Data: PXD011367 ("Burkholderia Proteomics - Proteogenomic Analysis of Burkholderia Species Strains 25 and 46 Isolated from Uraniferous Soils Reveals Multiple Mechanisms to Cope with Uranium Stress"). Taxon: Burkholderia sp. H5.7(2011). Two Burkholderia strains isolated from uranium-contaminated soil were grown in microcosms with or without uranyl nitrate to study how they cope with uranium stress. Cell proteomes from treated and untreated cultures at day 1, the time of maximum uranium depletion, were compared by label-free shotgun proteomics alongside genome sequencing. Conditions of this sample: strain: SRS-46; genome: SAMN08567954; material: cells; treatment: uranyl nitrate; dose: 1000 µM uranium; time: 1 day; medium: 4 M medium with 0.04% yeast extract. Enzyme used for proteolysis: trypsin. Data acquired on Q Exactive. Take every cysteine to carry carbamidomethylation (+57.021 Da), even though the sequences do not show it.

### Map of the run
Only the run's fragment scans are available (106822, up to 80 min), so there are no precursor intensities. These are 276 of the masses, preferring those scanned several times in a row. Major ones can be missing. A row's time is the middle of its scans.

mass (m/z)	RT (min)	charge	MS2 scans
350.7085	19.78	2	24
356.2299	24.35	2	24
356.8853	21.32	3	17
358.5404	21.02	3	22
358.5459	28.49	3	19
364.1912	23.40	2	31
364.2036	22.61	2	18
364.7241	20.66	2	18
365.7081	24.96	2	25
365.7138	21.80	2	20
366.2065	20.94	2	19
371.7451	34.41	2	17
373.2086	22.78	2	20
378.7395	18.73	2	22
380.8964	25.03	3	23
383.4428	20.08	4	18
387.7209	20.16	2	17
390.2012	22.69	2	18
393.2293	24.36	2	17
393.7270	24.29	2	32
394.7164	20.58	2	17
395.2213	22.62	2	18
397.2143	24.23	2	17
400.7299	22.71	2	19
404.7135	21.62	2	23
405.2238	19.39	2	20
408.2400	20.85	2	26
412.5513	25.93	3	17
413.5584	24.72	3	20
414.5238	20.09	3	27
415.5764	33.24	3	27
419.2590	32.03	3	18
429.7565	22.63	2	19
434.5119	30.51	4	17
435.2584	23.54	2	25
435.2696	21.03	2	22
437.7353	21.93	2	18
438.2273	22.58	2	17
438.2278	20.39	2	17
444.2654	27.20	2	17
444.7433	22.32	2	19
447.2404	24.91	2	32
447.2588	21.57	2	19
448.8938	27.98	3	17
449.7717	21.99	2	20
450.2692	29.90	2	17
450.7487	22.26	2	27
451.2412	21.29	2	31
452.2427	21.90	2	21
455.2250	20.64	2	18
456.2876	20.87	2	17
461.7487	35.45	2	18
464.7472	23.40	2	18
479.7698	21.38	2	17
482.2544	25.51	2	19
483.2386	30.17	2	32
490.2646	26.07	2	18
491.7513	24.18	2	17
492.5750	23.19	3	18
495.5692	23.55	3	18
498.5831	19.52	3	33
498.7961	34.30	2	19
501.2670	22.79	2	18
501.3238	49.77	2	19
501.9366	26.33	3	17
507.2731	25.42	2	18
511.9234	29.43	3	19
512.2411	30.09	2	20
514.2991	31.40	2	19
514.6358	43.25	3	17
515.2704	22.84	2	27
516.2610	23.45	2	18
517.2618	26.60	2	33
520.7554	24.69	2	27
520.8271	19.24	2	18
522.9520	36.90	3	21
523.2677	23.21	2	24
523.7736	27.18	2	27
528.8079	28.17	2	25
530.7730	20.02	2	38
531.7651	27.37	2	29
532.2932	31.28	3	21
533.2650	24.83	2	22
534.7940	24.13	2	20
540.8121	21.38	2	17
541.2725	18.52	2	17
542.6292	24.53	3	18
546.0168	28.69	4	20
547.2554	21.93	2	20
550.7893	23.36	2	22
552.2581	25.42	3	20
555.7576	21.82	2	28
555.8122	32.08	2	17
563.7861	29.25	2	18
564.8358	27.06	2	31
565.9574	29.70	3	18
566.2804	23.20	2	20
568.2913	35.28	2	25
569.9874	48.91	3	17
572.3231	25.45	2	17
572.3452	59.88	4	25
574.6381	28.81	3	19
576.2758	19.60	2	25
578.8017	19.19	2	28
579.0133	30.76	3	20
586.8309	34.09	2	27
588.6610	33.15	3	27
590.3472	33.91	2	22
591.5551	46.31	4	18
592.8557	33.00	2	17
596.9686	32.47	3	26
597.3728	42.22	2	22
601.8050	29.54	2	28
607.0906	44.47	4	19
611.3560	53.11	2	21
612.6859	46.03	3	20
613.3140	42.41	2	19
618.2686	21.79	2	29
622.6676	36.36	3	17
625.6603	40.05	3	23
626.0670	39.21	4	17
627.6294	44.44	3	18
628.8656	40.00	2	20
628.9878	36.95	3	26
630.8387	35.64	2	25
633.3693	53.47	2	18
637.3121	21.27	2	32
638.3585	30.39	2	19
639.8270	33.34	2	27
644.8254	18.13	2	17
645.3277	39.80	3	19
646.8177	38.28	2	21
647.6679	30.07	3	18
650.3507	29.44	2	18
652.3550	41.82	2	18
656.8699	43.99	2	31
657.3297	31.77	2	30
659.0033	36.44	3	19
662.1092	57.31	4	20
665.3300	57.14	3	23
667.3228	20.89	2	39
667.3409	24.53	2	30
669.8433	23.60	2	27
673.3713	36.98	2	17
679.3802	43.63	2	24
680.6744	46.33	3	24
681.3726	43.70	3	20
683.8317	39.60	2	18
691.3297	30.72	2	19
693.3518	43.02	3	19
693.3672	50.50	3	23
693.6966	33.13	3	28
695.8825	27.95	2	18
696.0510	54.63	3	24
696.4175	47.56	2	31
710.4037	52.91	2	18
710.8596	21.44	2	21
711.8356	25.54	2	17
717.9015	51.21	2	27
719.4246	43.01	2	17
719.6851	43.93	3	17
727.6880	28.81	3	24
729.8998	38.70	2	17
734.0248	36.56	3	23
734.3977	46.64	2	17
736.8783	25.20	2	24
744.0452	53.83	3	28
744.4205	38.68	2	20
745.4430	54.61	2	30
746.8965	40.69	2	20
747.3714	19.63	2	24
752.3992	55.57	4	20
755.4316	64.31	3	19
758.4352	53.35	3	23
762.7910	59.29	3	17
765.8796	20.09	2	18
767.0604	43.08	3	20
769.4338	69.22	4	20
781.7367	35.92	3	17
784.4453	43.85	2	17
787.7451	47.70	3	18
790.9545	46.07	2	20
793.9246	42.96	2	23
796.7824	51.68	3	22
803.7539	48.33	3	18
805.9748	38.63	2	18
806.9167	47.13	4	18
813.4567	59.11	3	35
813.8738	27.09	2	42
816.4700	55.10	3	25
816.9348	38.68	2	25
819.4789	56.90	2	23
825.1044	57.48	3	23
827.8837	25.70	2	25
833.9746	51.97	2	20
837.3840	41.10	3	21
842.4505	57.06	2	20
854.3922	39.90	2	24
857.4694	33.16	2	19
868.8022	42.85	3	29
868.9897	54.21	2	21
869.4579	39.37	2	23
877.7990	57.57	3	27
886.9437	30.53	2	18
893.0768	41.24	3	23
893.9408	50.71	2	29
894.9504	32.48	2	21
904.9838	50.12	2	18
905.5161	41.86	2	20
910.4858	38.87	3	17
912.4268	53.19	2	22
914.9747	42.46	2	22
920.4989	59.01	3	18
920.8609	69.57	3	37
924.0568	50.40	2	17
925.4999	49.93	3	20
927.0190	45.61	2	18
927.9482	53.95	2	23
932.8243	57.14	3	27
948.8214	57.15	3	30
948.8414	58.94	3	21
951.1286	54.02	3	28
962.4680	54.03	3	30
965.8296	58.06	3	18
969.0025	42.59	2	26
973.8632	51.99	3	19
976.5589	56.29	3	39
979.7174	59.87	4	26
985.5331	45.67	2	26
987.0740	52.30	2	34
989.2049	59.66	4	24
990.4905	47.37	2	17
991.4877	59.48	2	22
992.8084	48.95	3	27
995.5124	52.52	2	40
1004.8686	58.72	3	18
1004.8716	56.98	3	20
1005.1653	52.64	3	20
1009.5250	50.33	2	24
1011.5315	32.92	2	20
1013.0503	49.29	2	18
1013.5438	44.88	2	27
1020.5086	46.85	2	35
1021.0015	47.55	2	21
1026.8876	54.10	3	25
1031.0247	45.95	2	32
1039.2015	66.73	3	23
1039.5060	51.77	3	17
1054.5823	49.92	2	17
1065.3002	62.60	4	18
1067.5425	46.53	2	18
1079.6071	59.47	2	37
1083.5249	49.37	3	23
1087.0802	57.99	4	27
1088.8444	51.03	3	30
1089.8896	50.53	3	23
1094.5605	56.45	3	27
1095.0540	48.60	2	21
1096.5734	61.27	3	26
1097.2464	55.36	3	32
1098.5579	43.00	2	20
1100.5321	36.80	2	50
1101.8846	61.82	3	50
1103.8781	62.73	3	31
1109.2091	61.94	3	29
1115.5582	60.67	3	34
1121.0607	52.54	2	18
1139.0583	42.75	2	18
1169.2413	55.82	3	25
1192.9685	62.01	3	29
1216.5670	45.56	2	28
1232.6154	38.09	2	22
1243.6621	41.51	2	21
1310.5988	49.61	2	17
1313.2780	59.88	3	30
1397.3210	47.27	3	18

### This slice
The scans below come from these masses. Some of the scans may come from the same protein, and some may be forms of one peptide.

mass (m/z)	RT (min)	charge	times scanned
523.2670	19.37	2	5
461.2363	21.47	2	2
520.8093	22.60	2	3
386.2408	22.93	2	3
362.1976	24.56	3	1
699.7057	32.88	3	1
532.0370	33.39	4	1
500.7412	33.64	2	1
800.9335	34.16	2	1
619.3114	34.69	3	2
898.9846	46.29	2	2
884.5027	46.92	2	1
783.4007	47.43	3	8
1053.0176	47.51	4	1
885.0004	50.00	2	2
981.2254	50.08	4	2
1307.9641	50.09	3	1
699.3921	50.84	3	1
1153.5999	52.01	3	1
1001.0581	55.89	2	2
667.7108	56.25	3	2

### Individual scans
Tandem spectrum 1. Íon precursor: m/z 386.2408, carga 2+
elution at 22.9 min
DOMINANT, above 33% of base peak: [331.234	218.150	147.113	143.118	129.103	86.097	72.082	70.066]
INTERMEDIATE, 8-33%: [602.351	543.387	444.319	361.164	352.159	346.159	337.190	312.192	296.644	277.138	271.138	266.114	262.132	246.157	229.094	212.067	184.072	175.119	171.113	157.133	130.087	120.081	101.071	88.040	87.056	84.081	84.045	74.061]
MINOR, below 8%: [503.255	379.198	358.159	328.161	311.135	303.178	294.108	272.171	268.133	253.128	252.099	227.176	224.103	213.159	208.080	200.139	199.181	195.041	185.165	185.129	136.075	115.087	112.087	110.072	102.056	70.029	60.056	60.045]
Annotation: {"147.11": "y(1) +K", "218.15": "y(2) +A", "331.23": "y(3) +L", "444.32": "y(4) +I", "543.39": "y(5) +V", "229.09": "b(2) +NN", "328.16": "b(3) +V", "129.10": "y(1)-H2O", "130.09": "y(1)-NH3", "200.14": "y(2)-H2O", "212.07": "b(2)-NH3", "311.14": "b(3)-NH3", "87.06": "a(1)", "72.08": "imm. V", "84.08": "imm. K-NH3", "86.10": "imm. L/I"}
Leading candidate: NNVILAK
ID confidence: 0.98
Source protein: Cysteine synthase (WI38_05790, A0A102WWW0, Burkholderia ubonensis)

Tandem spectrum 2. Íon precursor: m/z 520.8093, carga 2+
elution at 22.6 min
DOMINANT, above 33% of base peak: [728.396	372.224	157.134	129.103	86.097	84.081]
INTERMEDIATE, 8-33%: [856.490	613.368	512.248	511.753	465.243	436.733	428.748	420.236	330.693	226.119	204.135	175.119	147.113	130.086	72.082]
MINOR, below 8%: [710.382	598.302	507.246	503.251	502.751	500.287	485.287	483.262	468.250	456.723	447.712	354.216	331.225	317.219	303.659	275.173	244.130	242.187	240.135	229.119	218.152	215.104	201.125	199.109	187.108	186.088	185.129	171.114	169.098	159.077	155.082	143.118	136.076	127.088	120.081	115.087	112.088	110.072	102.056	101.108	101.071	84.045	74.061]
Annotation: {"147.11": "y(1) +K", "218.15": "y(2) +A", "275.17": "y(3) +G", "500.29": "y(5) +PQ", "613.37": "y(6) +L", "728.40": "y(7) +D", "856.49": "y(8) +K", "428.75": "y(8)++", "485.29": "y(9)++ +L", "185.13": "b(2) +AL", "129.10": "y(1)-H2O", "130.09": "y(1)-NH3", "201.13": "y(2)-NH3", "483.26": "y(5)-NH3", "710.38": "y(7)-H2O", "420.24": "y(8)-NH3++", "157.13": "a(2)", "84.05": "imm. Q-NH3", "84.08": "imm. K-NH3", "86.10": "imm. L/I", "101.07": "imm. Q", "101.11": "imm. K"}
Leading candidate: ALKDLPQGAK
ID confidence: 0.80
Competing matches: ALKDLQPGAK 0.20
These differ by one swap of neighbours.
Source protein: Lipoprotein (DF015_02655, A0AB74DE92, Burkholderia ubonensis), if the peptide is right

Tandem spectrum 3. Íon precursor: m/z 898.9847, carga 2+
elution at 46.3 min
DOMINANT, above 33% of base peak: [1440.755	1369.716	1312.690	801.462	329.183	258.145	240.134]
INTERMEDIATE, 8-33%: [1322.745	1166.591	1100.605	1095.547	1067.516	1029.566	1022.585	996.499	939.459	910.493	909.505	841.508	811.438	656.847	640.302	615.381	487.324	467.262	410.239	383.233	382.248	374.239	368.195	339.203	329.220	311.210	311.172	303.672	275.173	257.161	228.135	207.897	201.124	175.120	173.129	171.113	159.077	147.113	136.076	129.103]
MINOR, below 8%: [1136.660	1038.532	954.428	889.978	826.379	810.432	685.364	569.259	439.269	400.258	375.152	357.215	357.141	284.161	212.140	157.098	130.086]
Annotation: {"147.11": "y(1) +K", "275.17": "y(2) +Q", "374.24": "y(3) +V", "487.32": "y(4) +L", "615.38": "y(5) +Q", "801.46": "y(6) +W", "1029.57": "y(8) +EV", "1100.61": "y(9) +A", "1312.69": "y(11) +PD", "656.85": "y(11)++", "1369.72": "y(12) +G", "685.36": "y(12)++", "1440.76": "y(13) +A", "157.10": "b(2) +VG", "258.15": "b(3) +T", "357.22": "b(4) +V", "996.50": "b(11)", "130.09": "y(1)-NH3", "257.16": "y(2)-H2O", "240.13": "b(3)-H2O", "339.20": "b(4)-H2O", "410.24": "b(5)-H2O", "467.26": "b(6)-H2O", "129.10": "a(2)", "329.22": "a(4)", "889.98": "prec-H2O++", "159.08": "internal GT", "171.11": "internal VA", "173.13": "internal TV-CO", "201.12": "internal TV", "228.14": "internal VQ", "329.18": "internal GTVA"}
Leading candidate: VGTVAGPDAEVWQLVQK
ID confidence: 0.99
Source protein: a variant or close relative of Lipoprotein (DF015_02655, A0AB74DE92, Burkholderia ubonensis)

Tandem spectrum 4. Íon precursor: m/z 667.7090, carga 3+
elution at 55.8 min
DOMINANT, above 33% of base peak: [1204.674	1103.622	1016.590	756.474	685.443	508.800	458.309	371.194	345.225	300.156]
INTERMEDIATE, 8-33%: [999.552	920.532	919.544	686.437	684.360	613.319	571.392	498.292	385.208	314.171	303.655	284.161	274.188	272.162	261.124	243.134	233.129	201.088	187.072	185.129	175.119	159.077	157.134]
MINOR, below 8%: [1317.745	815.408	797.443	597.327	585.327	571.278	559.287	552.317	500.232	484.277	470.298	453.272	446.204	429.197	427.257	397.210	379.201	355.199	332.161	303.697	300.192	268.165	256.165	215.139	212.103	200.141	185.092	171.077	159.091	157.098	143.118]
Annotation: {"175.12": "y(1) +R", "274.19": "y(2) +V", "345.23": "y(3) +A", "458.31": "y(4) +I", "571.39": "y(5) +L", "685.44": "y(6) +N", "756.47": "y(7) +A", "919.54": "y(8) +Y", "1016.59": "y(9) +P", "508.80": "y(9)++", "1103.62": "y(10) +S", "552.32": "y(10)++", "1204.67": "y(11) +T", "1317.75": "y(12) +L", "187.07": "b(2) +DA", "300.16": "b(3) +I", "371.19": "b(4) +A", "484.28": "b(5) +L", "613.32": "b(6) +E", "684.36": "b(7) +A", "797.44": "b(8) +L", "159.08": "a(2)", "272.16": "a(3)", "585.33": "a(6)", "157.10": "internal SP-CO", "157.13": "internal AI-CO", "185.09": "internal SP", "185.13": "internal AI", "201.09": "internal EA", "215.14": "internal LT", "233.13": "internal PY-CO", "243.13": "internal LE", "256.17": "internal AIA", "261.12": "internal PY", "314.17": "internal ALE", "332.16": "internal PYA", "385.21": "internal ALEA", "427.26": "internal IALE", "446.20": "internal PYAN", "559.29": "internal PYANL"}
Leading candidate: DAIALEALTSPYANLIAVR
ID confidence: 0.99
Source protein: a variant or close relative of Lipoprotein (DF015_02655, A0AB74DE92, Burkholderia ubonensis)

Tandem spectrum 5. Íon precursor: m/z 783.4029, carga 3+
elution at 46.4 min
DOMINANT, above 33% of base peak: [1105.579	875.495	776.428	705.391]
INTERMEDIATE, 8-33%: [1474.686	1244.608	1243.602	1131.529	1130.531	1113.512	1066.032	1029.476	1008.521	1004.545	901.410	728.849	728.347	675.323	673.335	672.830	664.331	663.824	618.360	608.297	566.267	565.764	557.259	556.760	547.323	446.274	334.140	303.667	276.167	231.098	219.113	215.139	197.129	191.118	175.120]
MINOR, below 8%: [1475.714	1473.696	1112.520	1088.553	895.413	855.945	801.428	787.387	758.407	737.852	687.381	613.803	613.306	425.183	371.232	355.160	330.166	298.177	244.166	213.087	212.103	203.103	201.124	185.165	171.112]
Annotation: {"175.12": "y(1) +R", "276.17": "y(2) +T", "446.27": "y(4) +GL", "547.32": "y(5) +T", "618.36": "y(6) +A", "705.39": "y(7) +S", "776.43": "y(8) +A", "875.50": "y(9) +V", "1004.55": "y(10) +E", "1105.58": "y(11) +T", "219.11": "b(2) +AF", "334.14": "b(3) +D", "675.32": "b(6) +ANR", "901.41": "b(8) +PE", "1029.48": "b(9) +Q", "1130.53": "b(10) +T", "565.76": "b(10)++", "1243.60": "b(11) +L", "672.83": "b(12)++ +T", "1473.70": "b(13) +E", "687.38": "y(7)-H2O", "758.41": "y(8)-H2O", "1088.55": "y(11)-NH3", "1112.52": "b(10)-H2O", "1113.51": "b(10)-NH3", "556.76": "b(10)-H2O++", "557.26": "b(10)-NH3++", "613.31": "b(11)-H2O++", "613.80": "b(11)-NH3++", "663.82": "b(12)-H2O++", "728.35": "b(13)-H2O++", "728.85": "b(13)-NH3++", "191.12": "a(2)", "171.11": "internal VA", "197.13": "internal TL-H2O", "203.10": "internal TE-CO", "213.09": "internal TE-H2O", "215.14": "internal TL", "231.10": "internal TE", "330.17": "internal TEV", "355.16": "internal PEQ", "566.27": "b(10)++ isotope", "1131.53": "b(10) isotope", "1244.61": "b(11) isotope"}
Leading candidate: AFDANRPEQTLTEVASATGLTR
ID confidence: 0.99
Source protein: IclR family transcriptional regulator (WI38_28375, A0A102LKK1, Burkholderia ubonensis)

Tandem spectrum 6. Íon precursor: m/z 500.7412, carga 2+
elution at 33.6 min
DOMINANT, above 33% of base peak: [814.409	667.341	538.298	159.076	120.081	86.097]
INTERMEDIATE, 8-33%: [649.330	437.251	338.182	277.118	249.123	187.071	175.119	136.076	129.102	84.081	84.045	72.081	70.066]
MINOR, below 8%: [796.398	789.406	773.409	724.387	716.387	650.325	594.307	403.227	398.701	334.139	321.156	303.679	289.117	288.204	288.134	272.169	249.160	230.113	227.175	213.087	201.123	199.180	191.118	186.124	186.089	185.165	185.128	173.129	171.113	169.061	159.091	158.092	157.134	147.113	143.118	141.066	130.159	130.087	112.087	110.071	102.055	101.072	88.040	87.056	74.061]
Annotation: {"175.12": "y(1) +R", "338.18": "y(2) +Y", "437.25": "y(3) +V", "538.30": "y(4) +T", "667.34": "y(5) +E", "814.41": "y(6) +F", "187.07": "b(2) +DA", "334.14": "b(3) +F", "158.09": "y(1)-NH3", "321.16": "y(2)-NH3", "649.33": "y(5)-H2O", "796.40": "y(6)-H2O", "398.70": "y(6)-H2O++", "169.06": "b(2)-H2O", "88.04": "a(1)", "159.08": "a(2)", "173.13": "internal TV-CO", "201.12": "internal TV", "249.12": "internal FE-CO", "277.12": "internal FE", "72.08": "imm. V", "74.06": "imm. T", "84.05": "imm. E-H2O", "102.06": "imm. E", "112.09": "imm. R-NH3", "120.08": "imm. F", "136.08": "imm. Y"}
Leading candidate: DAFETVYR
ID confidence: 0.99
Source protein: ImpA N-terminal domain-containing protein (DM43_6213, A0AA88ZBK2, Burkholderia cepacia)

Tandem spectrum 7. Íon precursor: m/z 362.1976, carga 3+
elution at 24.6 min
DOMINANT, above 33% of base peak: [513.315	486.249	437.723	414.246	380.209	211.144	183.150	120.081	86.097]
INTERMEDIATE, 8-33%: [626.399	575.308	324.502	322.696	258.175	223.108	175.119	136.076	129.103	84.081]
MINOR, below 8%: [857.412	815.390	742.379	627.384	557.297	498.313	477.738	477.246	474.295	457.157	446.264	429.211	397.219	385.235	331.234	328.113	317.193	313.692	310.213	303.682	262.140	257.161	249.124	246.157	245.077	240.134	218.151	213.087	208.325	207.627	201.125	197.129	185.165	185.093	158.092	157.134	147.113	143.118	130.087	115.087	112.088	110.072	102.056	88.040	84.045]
Annotation: {"175.12": "y(1) +R", "246.16": "y(2) +A", "258.18": "y(4)++ +IR", "322.70": "y(5)++ +E", "380.21": "y(6)++ +D", "437.72": "y(7)++ +D", "486.25": "y(8)++ +P", "324.50": "y(8)+++", "211.14": "b(2) +LP", "158.09": "y(1)-NH3", "385.24": "y(3)-NH3", "498.31": "y(4)-NH3", "313.69": "y(5)-H2O++", "742.38": "y(6)-NH3", "857.41": "y(7)-NH3", "429.21": "y(7)-NH3++", "477.25": "y(8)-H2O++", "477.74": "y(8)-NH3++", "183.15": "a(2)", "185.09": "internal PD-CO", "213.09": "internal PD", "245.08": "internal DE", "328.11": "internal PDD", "457.16": "internal PDDE", "84.05": "imm. E-H2O", "86.10": "imm. L/I", "88.04": "imm. D", "102.06": "imm. E", "112.09": "imm. R-NH3"}
Leading candidate: LPDDEIRAR
ID confidence: 0.99
Source protein: Cysteine synthase (WI38_05790, A0A102WWW0, Burkholderia ubonensis)

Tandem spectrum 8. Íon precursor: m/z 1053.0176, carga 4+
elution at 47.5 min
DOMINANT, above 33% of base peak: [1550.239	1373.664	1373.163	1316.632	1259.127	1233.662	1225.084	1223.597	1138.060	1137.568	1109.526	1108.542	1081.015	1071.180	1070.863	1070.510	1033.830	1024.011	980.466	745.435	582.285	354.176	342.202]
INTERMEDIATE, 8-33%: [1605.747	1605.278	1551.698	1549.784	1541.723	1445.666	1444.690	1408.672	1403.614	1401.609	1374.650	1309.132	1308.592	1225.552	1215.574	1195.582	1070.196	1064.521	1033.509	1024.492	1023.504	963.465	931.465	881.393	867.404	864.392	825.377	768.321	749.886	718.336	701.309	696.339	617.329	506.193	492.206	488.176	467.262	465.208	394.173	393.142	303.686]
Annotation: {"745.44": "y(6)", "1233.66": "y(10)", "617.33": "y(10)++", "749.89": "y(12)++ +HQ", "1023.50": "y(17)++", "1081.02": "y(18)++ +D", "1137.57": "y(19)++ +L", "1223.60": "y(21)++ +GD", "1259.13": "y(22)++ +A", "1316.63": "y(23)++ +D", "1373.16": "y(24)++ +L", "1408.67": "y(25)++ +A", "1033.51": "y(28)+++ +PNA", "342.20": "b(3) +VIE", "718.34": "b(6) +FND", "881.39": "b(7) +Y", "980.47": "b(8) +V", "1108.54": "b(9) +Q", "1605.28": "y(29)-NH3++", "701.31": "b(6)-NH3", "864.39": "b(7)-NH3", "1373.66": "b(12)-NH3", "1444.69": "b(13)-NH3", "354.18": "internal PNAA", "393.14": "internal NDY", "467.26": "internal PNAAL", "492.21": "internal NDYV", "582.29": "internal PNAALD", "1024.01": "y(17)++ isotope", "1138.06": "y(19)++ isotope"}
Leading candidate: VIEFNDYVQPNAALDAGDLDANSFQHQPYLDSQVKQR picked at isotope +3
ID confidence: 0.55
Competing matches: VIEFNDYVQPN[+0.9840]AALDAGDLDANSFQHQPYLDSQVKQR picked at isotope +2 0.35; something else 0.10
The 1 Da shift has two readings: isotope or deamidation.
Source protein: Lipoprotein (DF015_02655, A0AB74DE92, Burkholderia ubonensis)

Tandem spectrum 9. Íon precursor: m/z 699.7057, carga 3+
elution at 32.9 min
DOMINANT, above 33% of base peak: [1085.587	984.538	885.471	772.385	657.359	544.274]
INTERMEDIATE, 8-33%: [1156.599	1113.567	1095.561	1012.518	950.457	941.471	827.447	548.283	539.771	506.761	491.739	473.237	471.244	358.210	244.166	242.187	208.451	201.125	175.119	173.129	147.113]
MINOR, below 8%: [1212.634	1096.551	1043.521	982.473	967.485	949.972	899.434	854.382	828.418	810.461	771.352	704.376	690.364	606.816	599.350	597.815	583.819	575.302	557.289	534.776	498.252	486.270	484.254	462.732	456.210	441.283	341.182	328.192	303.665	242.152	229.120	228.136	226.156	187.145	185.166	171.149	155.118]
Annotation: {"147.11": "y(1) +K", "244.17": "y(2) +P", "358.21": "y(3) +N", "473.24": "y(4) +D", "544.27": "y(5) +A", "657.36": "y(6) +I", "772.39": "y(7) +D", "885.47": "y(8) +L", "984.54": "y(9) +V", "1085.59": "y(10) +T", "242.19": "b(2) +LK", "441.28": "b(5) +AGA", "599.35": "b(7) +GT", "471.24": "b(11)++", "1012.52": "b(12) +A", "506.76": "b(12)++", "1113.57": "b(13) +T", "557.29": "b(13)++", "1212.63": "b(14) +V", "606.82": "b(14)++", "226.16": "y(2)-H2O", "341.18": "y(3)-NH3", "456.21": "y(4)-NH3", "462.73": "b(11)-NH3++", "498.25": "b(12)-NH3++", "1095.56": "b(13)-H2O", "1096.55": "b(13)-NH3", "548.28": "b(13)-H2O++", "597.82": "b(14)-H2O++", "967.49": "b(21)-NH3++", "173.13": "internal TV-CO", "201.13": "internal TV", "229.12": "internal LD"}
Leading candidate: LKAGAGTGGNNATVLDIADNPK
ID confidence: 0.99
Source protein: Lipoprotein (DF015_02655, A0AB74DE92, Burkholderia ubonensis)

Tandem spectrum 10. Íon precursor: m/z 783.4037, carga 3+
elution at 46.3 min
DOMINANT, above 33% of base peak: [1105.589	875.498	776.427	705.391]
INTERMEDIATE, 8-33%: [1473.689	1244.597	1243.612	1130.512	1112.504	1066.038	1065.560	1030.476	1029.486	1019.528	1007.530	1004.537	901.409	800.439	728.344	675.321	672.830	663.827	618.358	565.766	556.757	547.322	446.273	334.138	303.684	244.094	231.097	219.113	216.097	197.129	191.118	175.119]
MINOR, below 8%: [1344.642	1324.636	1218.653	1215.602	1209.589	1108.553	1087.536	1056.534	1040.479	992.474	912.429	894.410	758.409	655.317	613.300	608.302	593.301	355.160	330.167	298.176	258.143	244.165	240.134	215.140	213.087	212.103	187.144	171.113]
The same precursor as scan 5 and at about the same time. Recurring here: that scan's y(4), y(5), y(6), y(7), y(8), y(9), y(10) and y(11).
Annotation: {"175.12": "y(1) +R", "446.27": "y(4) +GLT", "547.32": "y(5) +T", "618.36": "y(6) +A", "705.39": "y(7) +S", "776.43": "y(8) +A", "875.50": "y(9) +V", "1004.54": "y(10) +E", "1105.59": "y(11) +T", "1218.65": "y(12) +L", "1065.56": "y(20)++", "219.11": "b(2) +AF", "334.14": "b(3) +D", "675.32": "b(6) +ANR", "901.41": "b(8) +PE", "1029.49": "b(9) +Q", "1130.51": "b(10) +T", "565.77": "b(10)++", "1243.61": "b(11) +L", "1344.64": "b(12) +T", "672.83": "b(12)++", "1473.69": "b(13) +E", "1087.54": "b(21)++", "758.41": "y(8)-H2O", "1056.53": "y(20)-H2O++", "1112.50": "b(10)-H2O", "556.76": "b(10)-H2O++", "613.30": "b(11)-H2O++", "663.83": "b(12)-H2O++", "728.34": "b(13)-H2O++", "191.12": "a(2)", "171.11": "internal VA", "187.14": "internal TL-CO", "197.13": "internal TL-H2O", "213.09": "internal TE-H2O", "215.14": "internal TL", "231.10": "internal TE", "240.13": "internal VAS-H2O", "258.14": "internal VAS", "330.17": "internal TEV", "355.16": "internal PEQ"}
Leading candidate: AFDANRPEQTLTEVASATGLTR
ID confidence: 0.99
Source protein: IclR family transcriptional regulator (WI38_28375, A0A102LKK1, Burkholderia ubonensis)

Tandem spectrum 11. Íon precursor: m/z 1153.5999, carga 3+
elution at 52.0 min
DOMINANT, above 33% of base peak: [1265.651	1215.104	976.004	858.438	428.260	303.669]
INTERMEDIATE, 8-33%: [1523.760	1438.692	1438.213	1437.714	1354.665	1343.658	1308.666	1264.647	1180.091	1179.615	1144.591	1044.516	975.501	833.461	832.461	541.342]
Annotation: none
Leading candidate: unassigned

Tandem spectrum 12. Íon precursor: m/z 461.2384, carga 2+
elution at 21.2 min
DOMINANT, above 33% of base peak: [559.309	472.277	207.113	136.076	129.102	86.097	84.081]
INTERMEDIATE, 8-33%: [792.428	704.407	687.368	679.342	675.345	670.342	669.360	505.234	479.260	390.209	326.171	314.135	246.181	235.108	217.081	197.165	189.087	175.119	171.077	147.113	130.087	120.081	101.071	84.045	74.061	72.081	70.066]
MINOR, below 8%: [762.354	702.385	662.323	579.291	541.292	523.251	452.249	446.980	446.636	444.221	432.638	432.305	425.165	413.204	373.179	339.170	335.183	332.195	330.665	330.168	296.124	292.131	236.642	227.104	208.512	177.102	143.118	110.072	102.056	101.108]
Annotation: {"147.11": "y(1) +K", "246.18": "y(2) +V", "472.28": "y(4) +PE", "236.64": "y(4)++", "559.31": "y(5) +S", "687.37": "y(6) +Q", "235.11": "b(2) +AY", "129.10": "y(1)-H2O", "130.09": "y(1)-NH3", "669.36": "y(6)-H2O", "670.34": "y(6)-NH3", "335.18": "y(6)-H2O++", "207.11": "a(2)", "227.10": "internal PE", "292.13": "internal YQ", "296.12": "internal SPE-H2O", "314.14": "internal SPE", "326.17": "internal PEV", "413.20": "internal SPEV", "70.07": "imm. P", "72.08": "imm. V", "84.05": "imm. E-H2O", "84.08": "imm. K-NH3", "101.07": "imm. Q", "101.11": "imm. K", "102.06": "imm. E", "136.08": "imm. Y"}
Leading candidate: AYQSPEVK
ID confidence: 0.98
Source protein: a variant or close relative of Lipoprotein (DF015_02655, A0AB74DE92, Burkholderia ubonensis)

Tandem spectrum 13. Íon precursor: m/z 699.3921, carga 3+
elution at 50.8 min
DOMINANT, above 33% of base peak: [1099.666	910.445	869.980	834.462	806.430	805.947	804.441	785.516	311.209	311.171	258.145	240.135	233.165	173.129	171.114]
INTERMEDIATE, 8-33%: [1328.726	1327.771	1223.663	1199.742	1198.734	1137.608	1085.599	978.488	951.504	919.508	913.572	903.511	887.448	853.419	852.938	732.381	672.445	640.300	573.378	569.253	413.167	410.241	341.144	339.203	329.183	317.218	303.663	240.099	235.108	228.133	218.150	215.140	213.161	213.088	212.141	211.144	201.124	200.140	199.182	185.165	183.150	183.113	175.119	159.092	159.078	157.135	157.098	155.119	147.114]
Annotation: {"147.11": "y(1) +K", "218.15": "y(2) +A", "317.22": "y(3) +V", "573.38": "y(5) +QK", "672.45": "y(6) +V", "785.52": "y(7) +L", "913.57": "y(8) +Q", "1099.67": "y(9) +W", "1198.73": "y(10) +V", "1327.77": "y(11) +E", "805.95": "y(14)++ +PDA", "834.46": "y(15)++ +G", "869.98": "y(16)++ +A", "919.51": "y(17)++ +V", "157.10": "b(2) +VG", "258.15": "b(3) +T", "200.14": "y(2)-H2O", "201.12": "y(2)-NH3", "240.14": "b(3)-H2O", "339.20": "b(4)-H2O", "410.24": "b(5)-H2O", "978.49": "b(11)-H2O", "159.08": "internal GT", "171.11": "internal VA", "185.17": "internal LV-CO", "213.09": "internal PD", "213.16": "internal LV", "228.13": "internal VQ", "329.18": "internal GTVA", "341.14": "internal AGPD", "413.17": "internal PDAE", "159.09": "imm. W", "1199.74": "y(10) isotope"}
Leading candidate: VGTVAGPDAEVWQLVQKVAK picked at isotope +1
ID confidence: 0.99
Source protein: a variant or close relative of Lipoprotein (DF015_02655, A0AB74DE92, Burkholderia ubonensis)

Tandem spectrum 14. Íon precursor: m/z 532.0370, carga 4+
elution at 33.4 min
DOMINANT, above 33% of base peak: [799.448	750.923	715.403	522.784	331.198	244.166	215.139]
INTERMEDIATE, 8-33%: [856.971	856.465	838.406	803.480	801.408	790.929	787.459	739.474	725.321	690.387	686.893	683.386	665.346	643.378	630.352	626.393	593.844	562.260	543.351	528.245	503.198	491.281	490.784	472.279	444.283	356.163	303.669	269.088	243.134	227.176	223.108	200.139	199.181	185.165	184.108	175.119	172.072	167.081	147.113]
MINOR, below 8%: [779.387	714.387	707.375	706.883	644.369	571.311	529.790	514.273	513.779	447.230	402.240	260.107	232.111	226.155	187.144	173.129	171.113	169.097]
Annotation: {"175.12": "y(1) +R", "690.39": "y(6)", "787.46": "y(7) +P", "472.28": "y(8)++ +R", "529.79": "y(9)++ +D", "593.84": "y(10)++ +K", "643.38": "y(11)++ +V", "686.89": "y(12)++ +S", "715.40": "y(13)++ +G", "750.92": "y(14)++ +A", "799.45": "y(15)++ +P", "856.47": "y(16)++ +N", "571.31": "y(16)+++", "243.13": "b(2) +LE", "528.25": "b(5) +GNN", "706.88": "y(13)-NH3++", "790.93": "y(15)-NH3++", "215.14": "a(2)", "169.10": "internal PA", "172.07": "internal GN", "856.97": "y(16)++ isotope"}
Leading candidate: LEGNNPAGSVKDRPALSMIR
ID confidence: 0.99
Source protein: Cysteine synthase (WI38_05790, A0A102WWW0, Burkholderia ubonensis)

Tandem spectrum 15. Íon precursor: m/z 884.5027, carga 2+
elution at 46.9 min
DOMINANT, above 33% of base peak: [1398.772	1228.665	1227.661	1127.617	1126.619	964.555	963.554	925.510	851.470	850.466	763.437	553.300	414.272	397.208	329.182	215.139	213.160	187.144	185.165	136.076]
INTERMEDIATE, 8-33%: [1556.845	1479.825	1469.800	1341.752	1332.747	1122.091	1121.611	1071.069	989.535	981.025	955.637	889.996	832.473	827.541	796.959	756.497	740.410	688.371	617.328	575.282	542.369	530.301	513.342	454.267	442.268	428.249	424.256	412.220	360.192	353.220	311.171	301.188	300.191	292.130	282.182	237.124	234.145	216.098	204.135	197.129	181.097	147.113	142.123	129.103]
Annotation: {"147.11": "y(1) +K", "234.15": "y(2) +S", "397.21": "y(3) +Y", "553.30": "y(5) +GV", "763.44": "y(7) +PI", "850.47": "y(8) +S", "963.55": "y(9) +I", "1126.62": "y(10) +Y", "1227.66": "y(11) +T", "213.16": "b(2) +LV", "300.19": "b(3) +S", "428.25": "b(5) +AG", "129.10": "y(1)-H2O", "282.18": "b(3)-H2O", "353.22": "b(4)-H2O", "185.17": "a(2)", "216.10": "internal SAG", "329.18": "internal SAGL", "530.30": "internal PIGVY", "617.33": "internal PIGVYS", "136.08": "imm. Y", "851.47": "y(8) isotope"}
Leading candidate: LVSAGLTYISPIGVYSK
ID confidence: 0.70
Competing matches: IVSAGLTYISPIGVYSK 0.30
I/L variants: identical fragment masses.
Source protein: Lipoprotein (DF015_02655, A0AB74DE92, Burkholderia ubonensis)

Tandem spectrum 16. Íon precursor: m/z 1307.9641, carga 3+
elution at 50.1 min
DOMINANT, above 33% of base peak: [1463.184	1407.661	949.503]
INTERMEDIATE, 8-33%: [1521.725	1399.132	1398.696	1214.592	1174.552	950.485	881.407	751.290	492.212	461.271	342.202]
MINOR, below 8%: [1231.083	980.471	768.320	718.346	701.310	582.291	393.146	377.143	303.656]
Annotation: {"461.27": "y(4)", "949.50": "y(8)", "1174.55": "y(21)++", "1231.08": "y(22)++ +L", "1407.66": "y(26)++", "342.20": "b(3) +VIE", "718.35": "b(6) +FND", "881.41": "b(7) +Y", "980.47": "b(8) +V", "1399.13": "y(26)-NH3++", "1463.18": "y(27)-NH3++", "701.31": "b(6)-NH3", "377.14": "internal FND", "492.21": "internal NDYV", "582.29": "internal PNAALD"}
Leading candidate: VIEFNDYVQPNAALDAGDLDANSFQHQPYLDSQVK
ID confidence: 0.90
Source protein: Lipoprotein (DF015_02655, A0AB74DE92, Burkholderia ubonensis)

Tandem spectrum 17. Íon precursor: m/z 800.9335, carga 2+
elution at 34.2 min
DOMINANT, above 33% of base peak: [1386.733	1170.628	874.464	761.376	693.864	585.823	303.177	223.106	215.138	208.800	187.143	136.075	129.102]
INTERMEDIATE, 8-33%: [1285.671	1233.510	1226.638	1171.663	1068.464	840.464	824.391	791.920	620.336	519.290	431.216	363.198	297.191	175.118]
Annotation: {"175.12": "y(1) +R", "303.18": "y(2) +Q", "761.38": "y(6)", "874.46": "y(7) +I", "585.82": "y(10)++ +PAK", "1285.67": "y(11) +D", "1386.73": "y(12) +T", "693.86": "y(12)++", "215.14": "b(2) +TI", "431.22": "b(4) +TD", "187.14": "a(2)", "791.92": "prec-H2O++", "297.19": "internal PAK"}
Leading candidate: TITDPAKISEIEQR
ID confidence: 0.99
Source protein: Uncharacterized protein (C5615_30785, A0A2S8IBV1, Burkholderia cepacia)

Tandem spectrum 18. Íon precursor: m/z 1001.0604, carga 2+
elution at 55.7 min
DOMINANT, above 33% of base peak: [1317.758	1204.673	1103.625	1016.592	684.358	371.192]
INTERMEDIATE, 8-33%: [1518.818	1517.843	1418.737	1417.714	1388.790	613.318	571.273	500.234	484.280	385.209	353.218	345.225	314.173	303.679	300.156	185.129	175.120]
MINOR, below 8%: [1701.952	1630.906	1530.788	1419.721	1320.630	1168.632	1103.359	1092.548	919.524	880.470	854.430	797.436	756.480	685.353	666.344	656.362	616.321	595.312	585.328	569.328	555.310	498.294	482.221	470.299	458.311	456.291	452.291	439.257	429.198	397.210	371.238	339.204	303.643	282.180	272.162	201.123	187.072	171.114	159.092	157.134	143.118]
Same neutral mass as scan 4, at another charge and at about the same time. The peaks in common include scan 4's y(3), y(4), y(7), y(8), y(9), y(10), y(11) and y(12).
Annotation: {"175.12": "y(1) +R", "345.23": "y(3) +AV", "458.31": "y(4) +I", "756.48": "y(7) +ANL", "919.52": "y(8) +Y", "1016.59": "y(9) +P", "1103.63": "y(10) +S", "1204.67": "y(11) +T", "1317.76": "y(12) +L", "1388.79": "y(13) +A", "1517.84": "y(14) +E", "1630.91": "y(15) +L", "1701.95": "y(16) +A", "187.07": "b(2) +DA", "300.16": "b(3) +I", "371.19": "b(4) +A", "484.28": "b(5) +L", "613.32": "b(6) +E", "684.36": "b(7) +A", "797.44": "b(8) +L", "595.31": "b(6)-H2O", "666.34": "b(7)-H2O", "880.47": "b(9)-H2O", "272.16": "a(3)", "585.33": "a(6)", "656.36": "a(7)", "143.12": "internal AV-CO", "157.13": "internal AI-CO", "171.11": "internal AV", "185.13": "internal AI", "314.17": "internal ALE", "385.21": "internal ALEA"}
Leading candidate: DAIALEALTSPYANLIAVR
ID confidence: 0.99
Source protein: a variant or close relative of Lipoprotein (DF015_02655, A0AB74DE92, Burkholderia ubonensis)

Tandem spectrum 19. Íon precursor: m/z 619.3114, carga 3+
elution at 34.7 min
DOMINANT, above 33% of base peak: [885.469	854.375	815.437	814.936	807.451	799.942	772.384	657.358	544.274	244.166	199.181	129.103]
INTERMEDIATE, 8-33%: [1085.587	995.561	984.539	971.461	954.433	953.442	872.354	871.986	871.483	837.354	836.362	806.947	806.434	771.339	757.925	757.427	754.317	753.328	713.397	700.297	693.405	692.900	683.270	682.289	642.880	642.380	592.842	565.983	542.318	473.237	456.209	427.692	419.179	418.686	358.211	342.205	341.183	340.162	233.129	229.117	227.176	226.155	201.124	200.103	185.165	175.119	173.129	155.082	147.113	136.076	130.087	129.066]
Against scan 9, the neutral mass is about 241.18 Da lighter. Recurring here: that scan's y(3), y(4), y(5), y(6), y(7), y(8), y(9) and y(10). Moved by the same mass: scan 9's b(5) to 200.10 (b(3) here), b(12) to 771.34 (b(10) here), b(14) to 971.46 (b(12) here).
Annotation: {"147.11": "y(1) +K", "244.17": "y(2) +P", "358.21": "y(3) +N", "473.24": "y(4) +D", "544.27": "y(5) +A", "657.36": "y(6) +I", "772.38": "y(7) +D", "885.47": "y(8) +L", "984.54": "y(9) +V", "1085.59": "y(10) +T", "129.07": "b(2) +AG", "200.10": "b(3) +A", "700.30": "b(9)", "771.34": "b(10) +A", "971.46": "b(12) +TV", "129.10": "y(1)-H2O", "130.09": "y(1)-NH3", "226.16": "y(2)-H2O", "341.18": "y(3)-NH3", "456.21": "y(4)-NH3", "340.16": "b(5)-H2O", "682.29": "b(9)-H2O", "683.27": "b(9)-NH3", "753.33": "b(10)-H2O", "754.32": "b(10)-NH3", "854.38": "b(11)-H2O", "953.44": "b(12)-H2O", "954.43": "b(12)-NH3", "173.13": "internal TV-CO", "201.12": "internal TV", "229.12": "internal LD", "342.21": "internal LDI"}
Leading candidate: AGAGTGGNNATVLDIADNPK
ID confidence: 0.99
Source protein: Lipoprotein (DF015_02655, A0AB74DE92, Burkholderia ubonensis)

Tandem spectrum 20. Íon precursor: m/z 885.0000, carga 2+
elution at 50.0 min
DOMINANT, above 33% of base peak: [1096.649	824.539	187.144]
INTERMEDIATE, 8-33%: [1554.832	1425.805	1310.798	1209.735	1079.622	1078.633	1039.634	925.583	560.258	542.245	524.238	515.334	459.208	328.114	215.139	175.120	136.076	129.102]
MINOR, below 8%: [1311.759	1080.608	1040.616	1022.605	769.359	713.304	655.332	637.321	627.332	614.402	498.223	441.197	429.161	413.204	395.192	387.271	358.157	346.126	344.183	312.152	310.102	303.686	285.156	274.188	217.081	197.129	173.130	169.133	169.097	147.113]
Annotation: {"175.12": "y(1) +R", "274.19": "y(2) +V", "387.27": "y(3) +L", "515.33": "y(4) +Q", "614.40": "y(5) +V", "824.54": "y(7) +PL", "925.58": "y(8) +T", "1039.63": "y(9) +N", "1096.65": "y(10) +G", "1209.74": "y(11) +I", "1310.80": "y(12) +T", "1425.81": "y(13) +D", "1554.83": "y(14) +E", "215.14": "b(2) +TI", "344.18": "b(3) +E", "459.21": "b(4) +D", "560.26": "b(5) +T", "1022.61": "y(9)-NH3", "1078.63": "y(10)-H2O", "1079.62": "y(10)-NH3", "197.13": "b(2)-H2O", "441.20": "b(4)-H2O", "542.25": "b(5)-H2O", "655.33": "b(6)-H2O", "187.14": "a(2)", "217.08": "internal DT", "285.16": "internal IGN", "328.11": "internal EDT-H2O", "346.13": "internal EDT"}
Leading candidate: TIEDTIGNTPLVQLVR
ID confidence: 0.99
Source protein: Cysteine synthase (WI38_05790, A0A102WWW0, Burkholderia ubonensis)

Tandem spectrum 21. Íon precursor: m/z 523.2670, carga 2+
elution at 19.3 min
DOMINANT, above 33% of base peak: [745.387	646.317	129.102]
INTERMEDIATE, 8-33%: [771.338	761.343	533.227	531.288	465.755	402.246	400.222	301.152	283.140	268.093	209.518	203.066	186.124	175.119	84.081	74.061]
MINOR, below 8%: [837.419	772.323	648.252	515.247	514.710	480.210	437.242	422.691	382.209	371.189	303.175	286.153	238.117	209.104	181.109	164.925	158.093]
Annotation: none
Leading candidate: unknown

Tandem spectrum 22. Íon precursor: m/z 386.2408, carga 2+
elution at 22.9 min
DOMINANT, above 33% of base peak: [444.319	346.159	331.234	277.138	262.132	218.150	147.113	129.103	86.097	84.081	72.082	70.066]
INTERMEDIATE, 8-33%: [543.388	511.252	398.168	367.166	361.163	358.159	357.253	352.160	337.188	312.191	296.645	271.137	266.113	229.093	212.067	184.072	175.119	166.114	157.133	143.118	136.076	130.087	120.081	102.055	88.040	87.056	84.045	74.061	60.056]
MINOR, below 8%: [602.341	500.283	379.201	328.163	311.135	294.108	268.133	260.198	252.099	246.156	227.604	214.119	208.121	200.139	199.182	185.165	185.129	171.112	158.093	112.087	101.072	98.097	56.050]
Same precursor as scan 1 and at about the same time. The peaks in common include that scan's b(2), b(3), y(1), y(2), y(3), y(4) and y(5).
Annotation: {"147.11": "y(1) +K", "218.15": "y(2) +A", "331.23": "y(3) +L", "444.32": "y(4) +I", "543.39": "y(5) +V", "229.09": "b(2) +NN", "328.16": "b(3) +V", "129.10": "y(1)-H2O", "130.09": "y(1)-NH3", "200.14": "y(2)-H2O", "212.07": "b(2)-NH3", "311.14": "b(3)-NH3", "87.06": "a(1)", "72.08": "imm. V", "84.08": "imm. K-NH3", "86.10": "imm. L/I"}
Leading candidate: NNVILAK
ID confidence: 0.99
Source protein: Cysteine synthase (WI38_05790, A0A102WWW0, Burkholderia ubonensis)

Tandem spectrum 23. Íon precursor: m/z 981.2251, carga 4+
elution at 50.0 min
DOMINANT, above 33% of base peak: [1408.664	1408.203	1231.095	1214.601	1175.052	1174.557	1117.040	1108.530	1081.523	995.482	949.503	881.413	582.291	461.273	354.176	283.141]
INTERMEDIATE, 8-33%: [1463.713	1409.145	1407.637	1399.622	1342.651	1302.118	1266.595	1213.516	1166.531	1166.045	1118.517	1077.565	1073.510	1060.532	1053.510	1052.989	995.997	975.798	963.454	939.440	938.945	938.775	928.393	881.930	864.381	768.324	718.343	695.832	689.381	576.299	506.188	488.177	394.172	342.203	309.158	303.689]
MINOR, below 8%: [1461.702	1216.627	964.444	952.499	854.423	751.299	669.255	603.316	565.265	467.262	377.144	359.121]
Same neutral mass as scan 16, in a different charge state and at about the same time. The peaks in common include scan 16's b(3), b(6), b(7), y(4), y(8), y(21)++ and y(22)++.
Annotation: {"461.27": "y(4)", "576.30": "y(5) +D", "689.38": "y(6) +L", "949.50": "y(8) +PY", "1077.57": "y(9) +Q", "1214.60": "y(10) +H", "1342.65": "y(11) +Q", "938.95": "y(16)++", "995.48": "y(17)++ +L", "1052.99": "y(18)++ +D", "1081.52": "y(19)++ +G", "1117.04": "y(20)++ +A", "1174.56": "y(21)++ +D", "1231.10": "y(22)++ +L", "1266.60": "y(23)++ +A", "1302.12": "y(24)++ +A", "938.78": "y(26)+++ +PN", "342.20": "b(3) +VIE", "603.32": "b(5) +FN", "718.34": "b(6) +D", "881.41": "b(7) +Y", "1108.53": "b(9) +VQ", "1461.70": "b(13)", "1060.53": "y(9)-NH3", "1166.05": "y(21)-NH3++", "864.38": "b(7)-NH3", "963.45": "b(8)-NH3", "283.14": "internal PNA", "354.18": "internal PNAA", "359.12": "internal DAGD", "377.14": "internal FND", "467.26": "internal PNAAL", "506.19": "internal EFND", "582.29": "internal PNAALD", "939.44": "y(16)++ isotope", "1175.05": "y(21)++ isotope"}
Leading candidate: VIEFNDYVQPNAALDAGDLDANSFQHQPYLDSQVK
ID confidence: 0.99
Source protein: Lipoprotein (DF015_02655, A0AB74DE92, Burkholderia ubonensis)

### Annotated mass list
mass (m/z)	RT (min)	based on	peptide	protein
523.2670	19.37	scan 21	unknown	-
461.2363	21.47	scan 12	AYQSPEVK	a variant or close relative of Lipoprotein (A0AB74DE92)
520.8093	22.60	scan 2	ALKDLPQGAK (uncertain)	Lipoprotein (A0AB74DE92), if the peptide is right
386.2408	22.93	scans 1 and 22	NNVILAK	Cysteine synthase (A0A102WWW0)
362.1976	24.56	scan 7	LPDDEIRAR	Cysteine synthase (A0A102WWW0)
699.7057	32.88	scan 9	LKAGAGTGGNNATVLDIADNPK	Lipoprotein (A0AB74DE92)
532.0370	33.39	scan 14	LEGNNPAGSVKDRPALSMIR	Cysteine synthase (A0A102WWW0)
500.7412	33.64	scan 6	DAFETVYR	ImpA N-terminal domain-containing protein (A0AA88ZBK2)
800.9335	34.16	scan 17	TITDPAKISEIEQR	Uncharacterized protein (A0A2S8IBV1)
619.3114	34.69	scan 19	AGAGTGGNNATVLDIADNPK	Lipoprotein (A0AB74DE92)
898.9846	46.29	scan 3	VGTVAGPDAEVWQLVQK	a variant or close relative of Lipoprotein (A0AB74DE92)
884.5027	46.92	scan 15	LVSAGLTYISPIGVYSK (I or L uncertain)	Lipoprotein (A0AB74DE92)
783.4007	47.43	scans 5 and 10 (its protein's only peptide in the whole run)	AFDANRPEQTLTEVASATGLTR	IclR family transcriptional regulator (A0A102LKK1) (rests on one peptide)
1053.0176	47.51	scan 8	VIEFNDYVQPNAALDAGDLDANSFQHQPYLDSQVKQR picked at isotope +3 (uncertain)	Lipoprotein (A0AB74DE92)
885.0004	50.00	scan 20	TIEDTIGNTPLVQLVR	Cysteine synthase (A0A102WWW0)
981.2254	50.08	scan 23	VIEFNDYVQPNAALDAGDLDANSFQHQPYLDSQVK	Lipoprotein (A0AB74DE92)
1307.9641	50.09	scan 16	VIEFNDYVQPNAALDAGDLDANSFQHQPYLDSQVK	Lipoprotein (A0AB74DE92)
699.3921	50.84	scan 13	VGTVAGPDAEVWQLVQKVAK picked at isotope +1	a variant or close relative of Lipoprotein (A0AB74DE92)
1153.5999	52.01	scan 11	unknown	-
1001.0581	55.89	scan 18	DAIALEALTSPYANLIAVR	a variant or close relative of Lipoprotein (A0AB74DE92)
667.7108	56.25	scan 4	DAIALEALTSPYANLIAVR	a variant or close relative of Lipoprotein (A0AB74DE92)

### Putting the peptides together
- Scans 1, 7, 14, 20 and 22: 4 peptides of Cysteine synthase (WI38_05790, A0A102WWW0, Burkholderia ubonensis). These scans cover residues 5-56 of its 300 residues.
- Scans 3, 4, 8, 9, 12, 13, 15, 16, 18, 19 and 23: 9 peptides of Lipoprotein (DF015_02655, A0AB74DE92, Burkholderia ubonensis) or of its close relatives. Scan 2 may belong here too.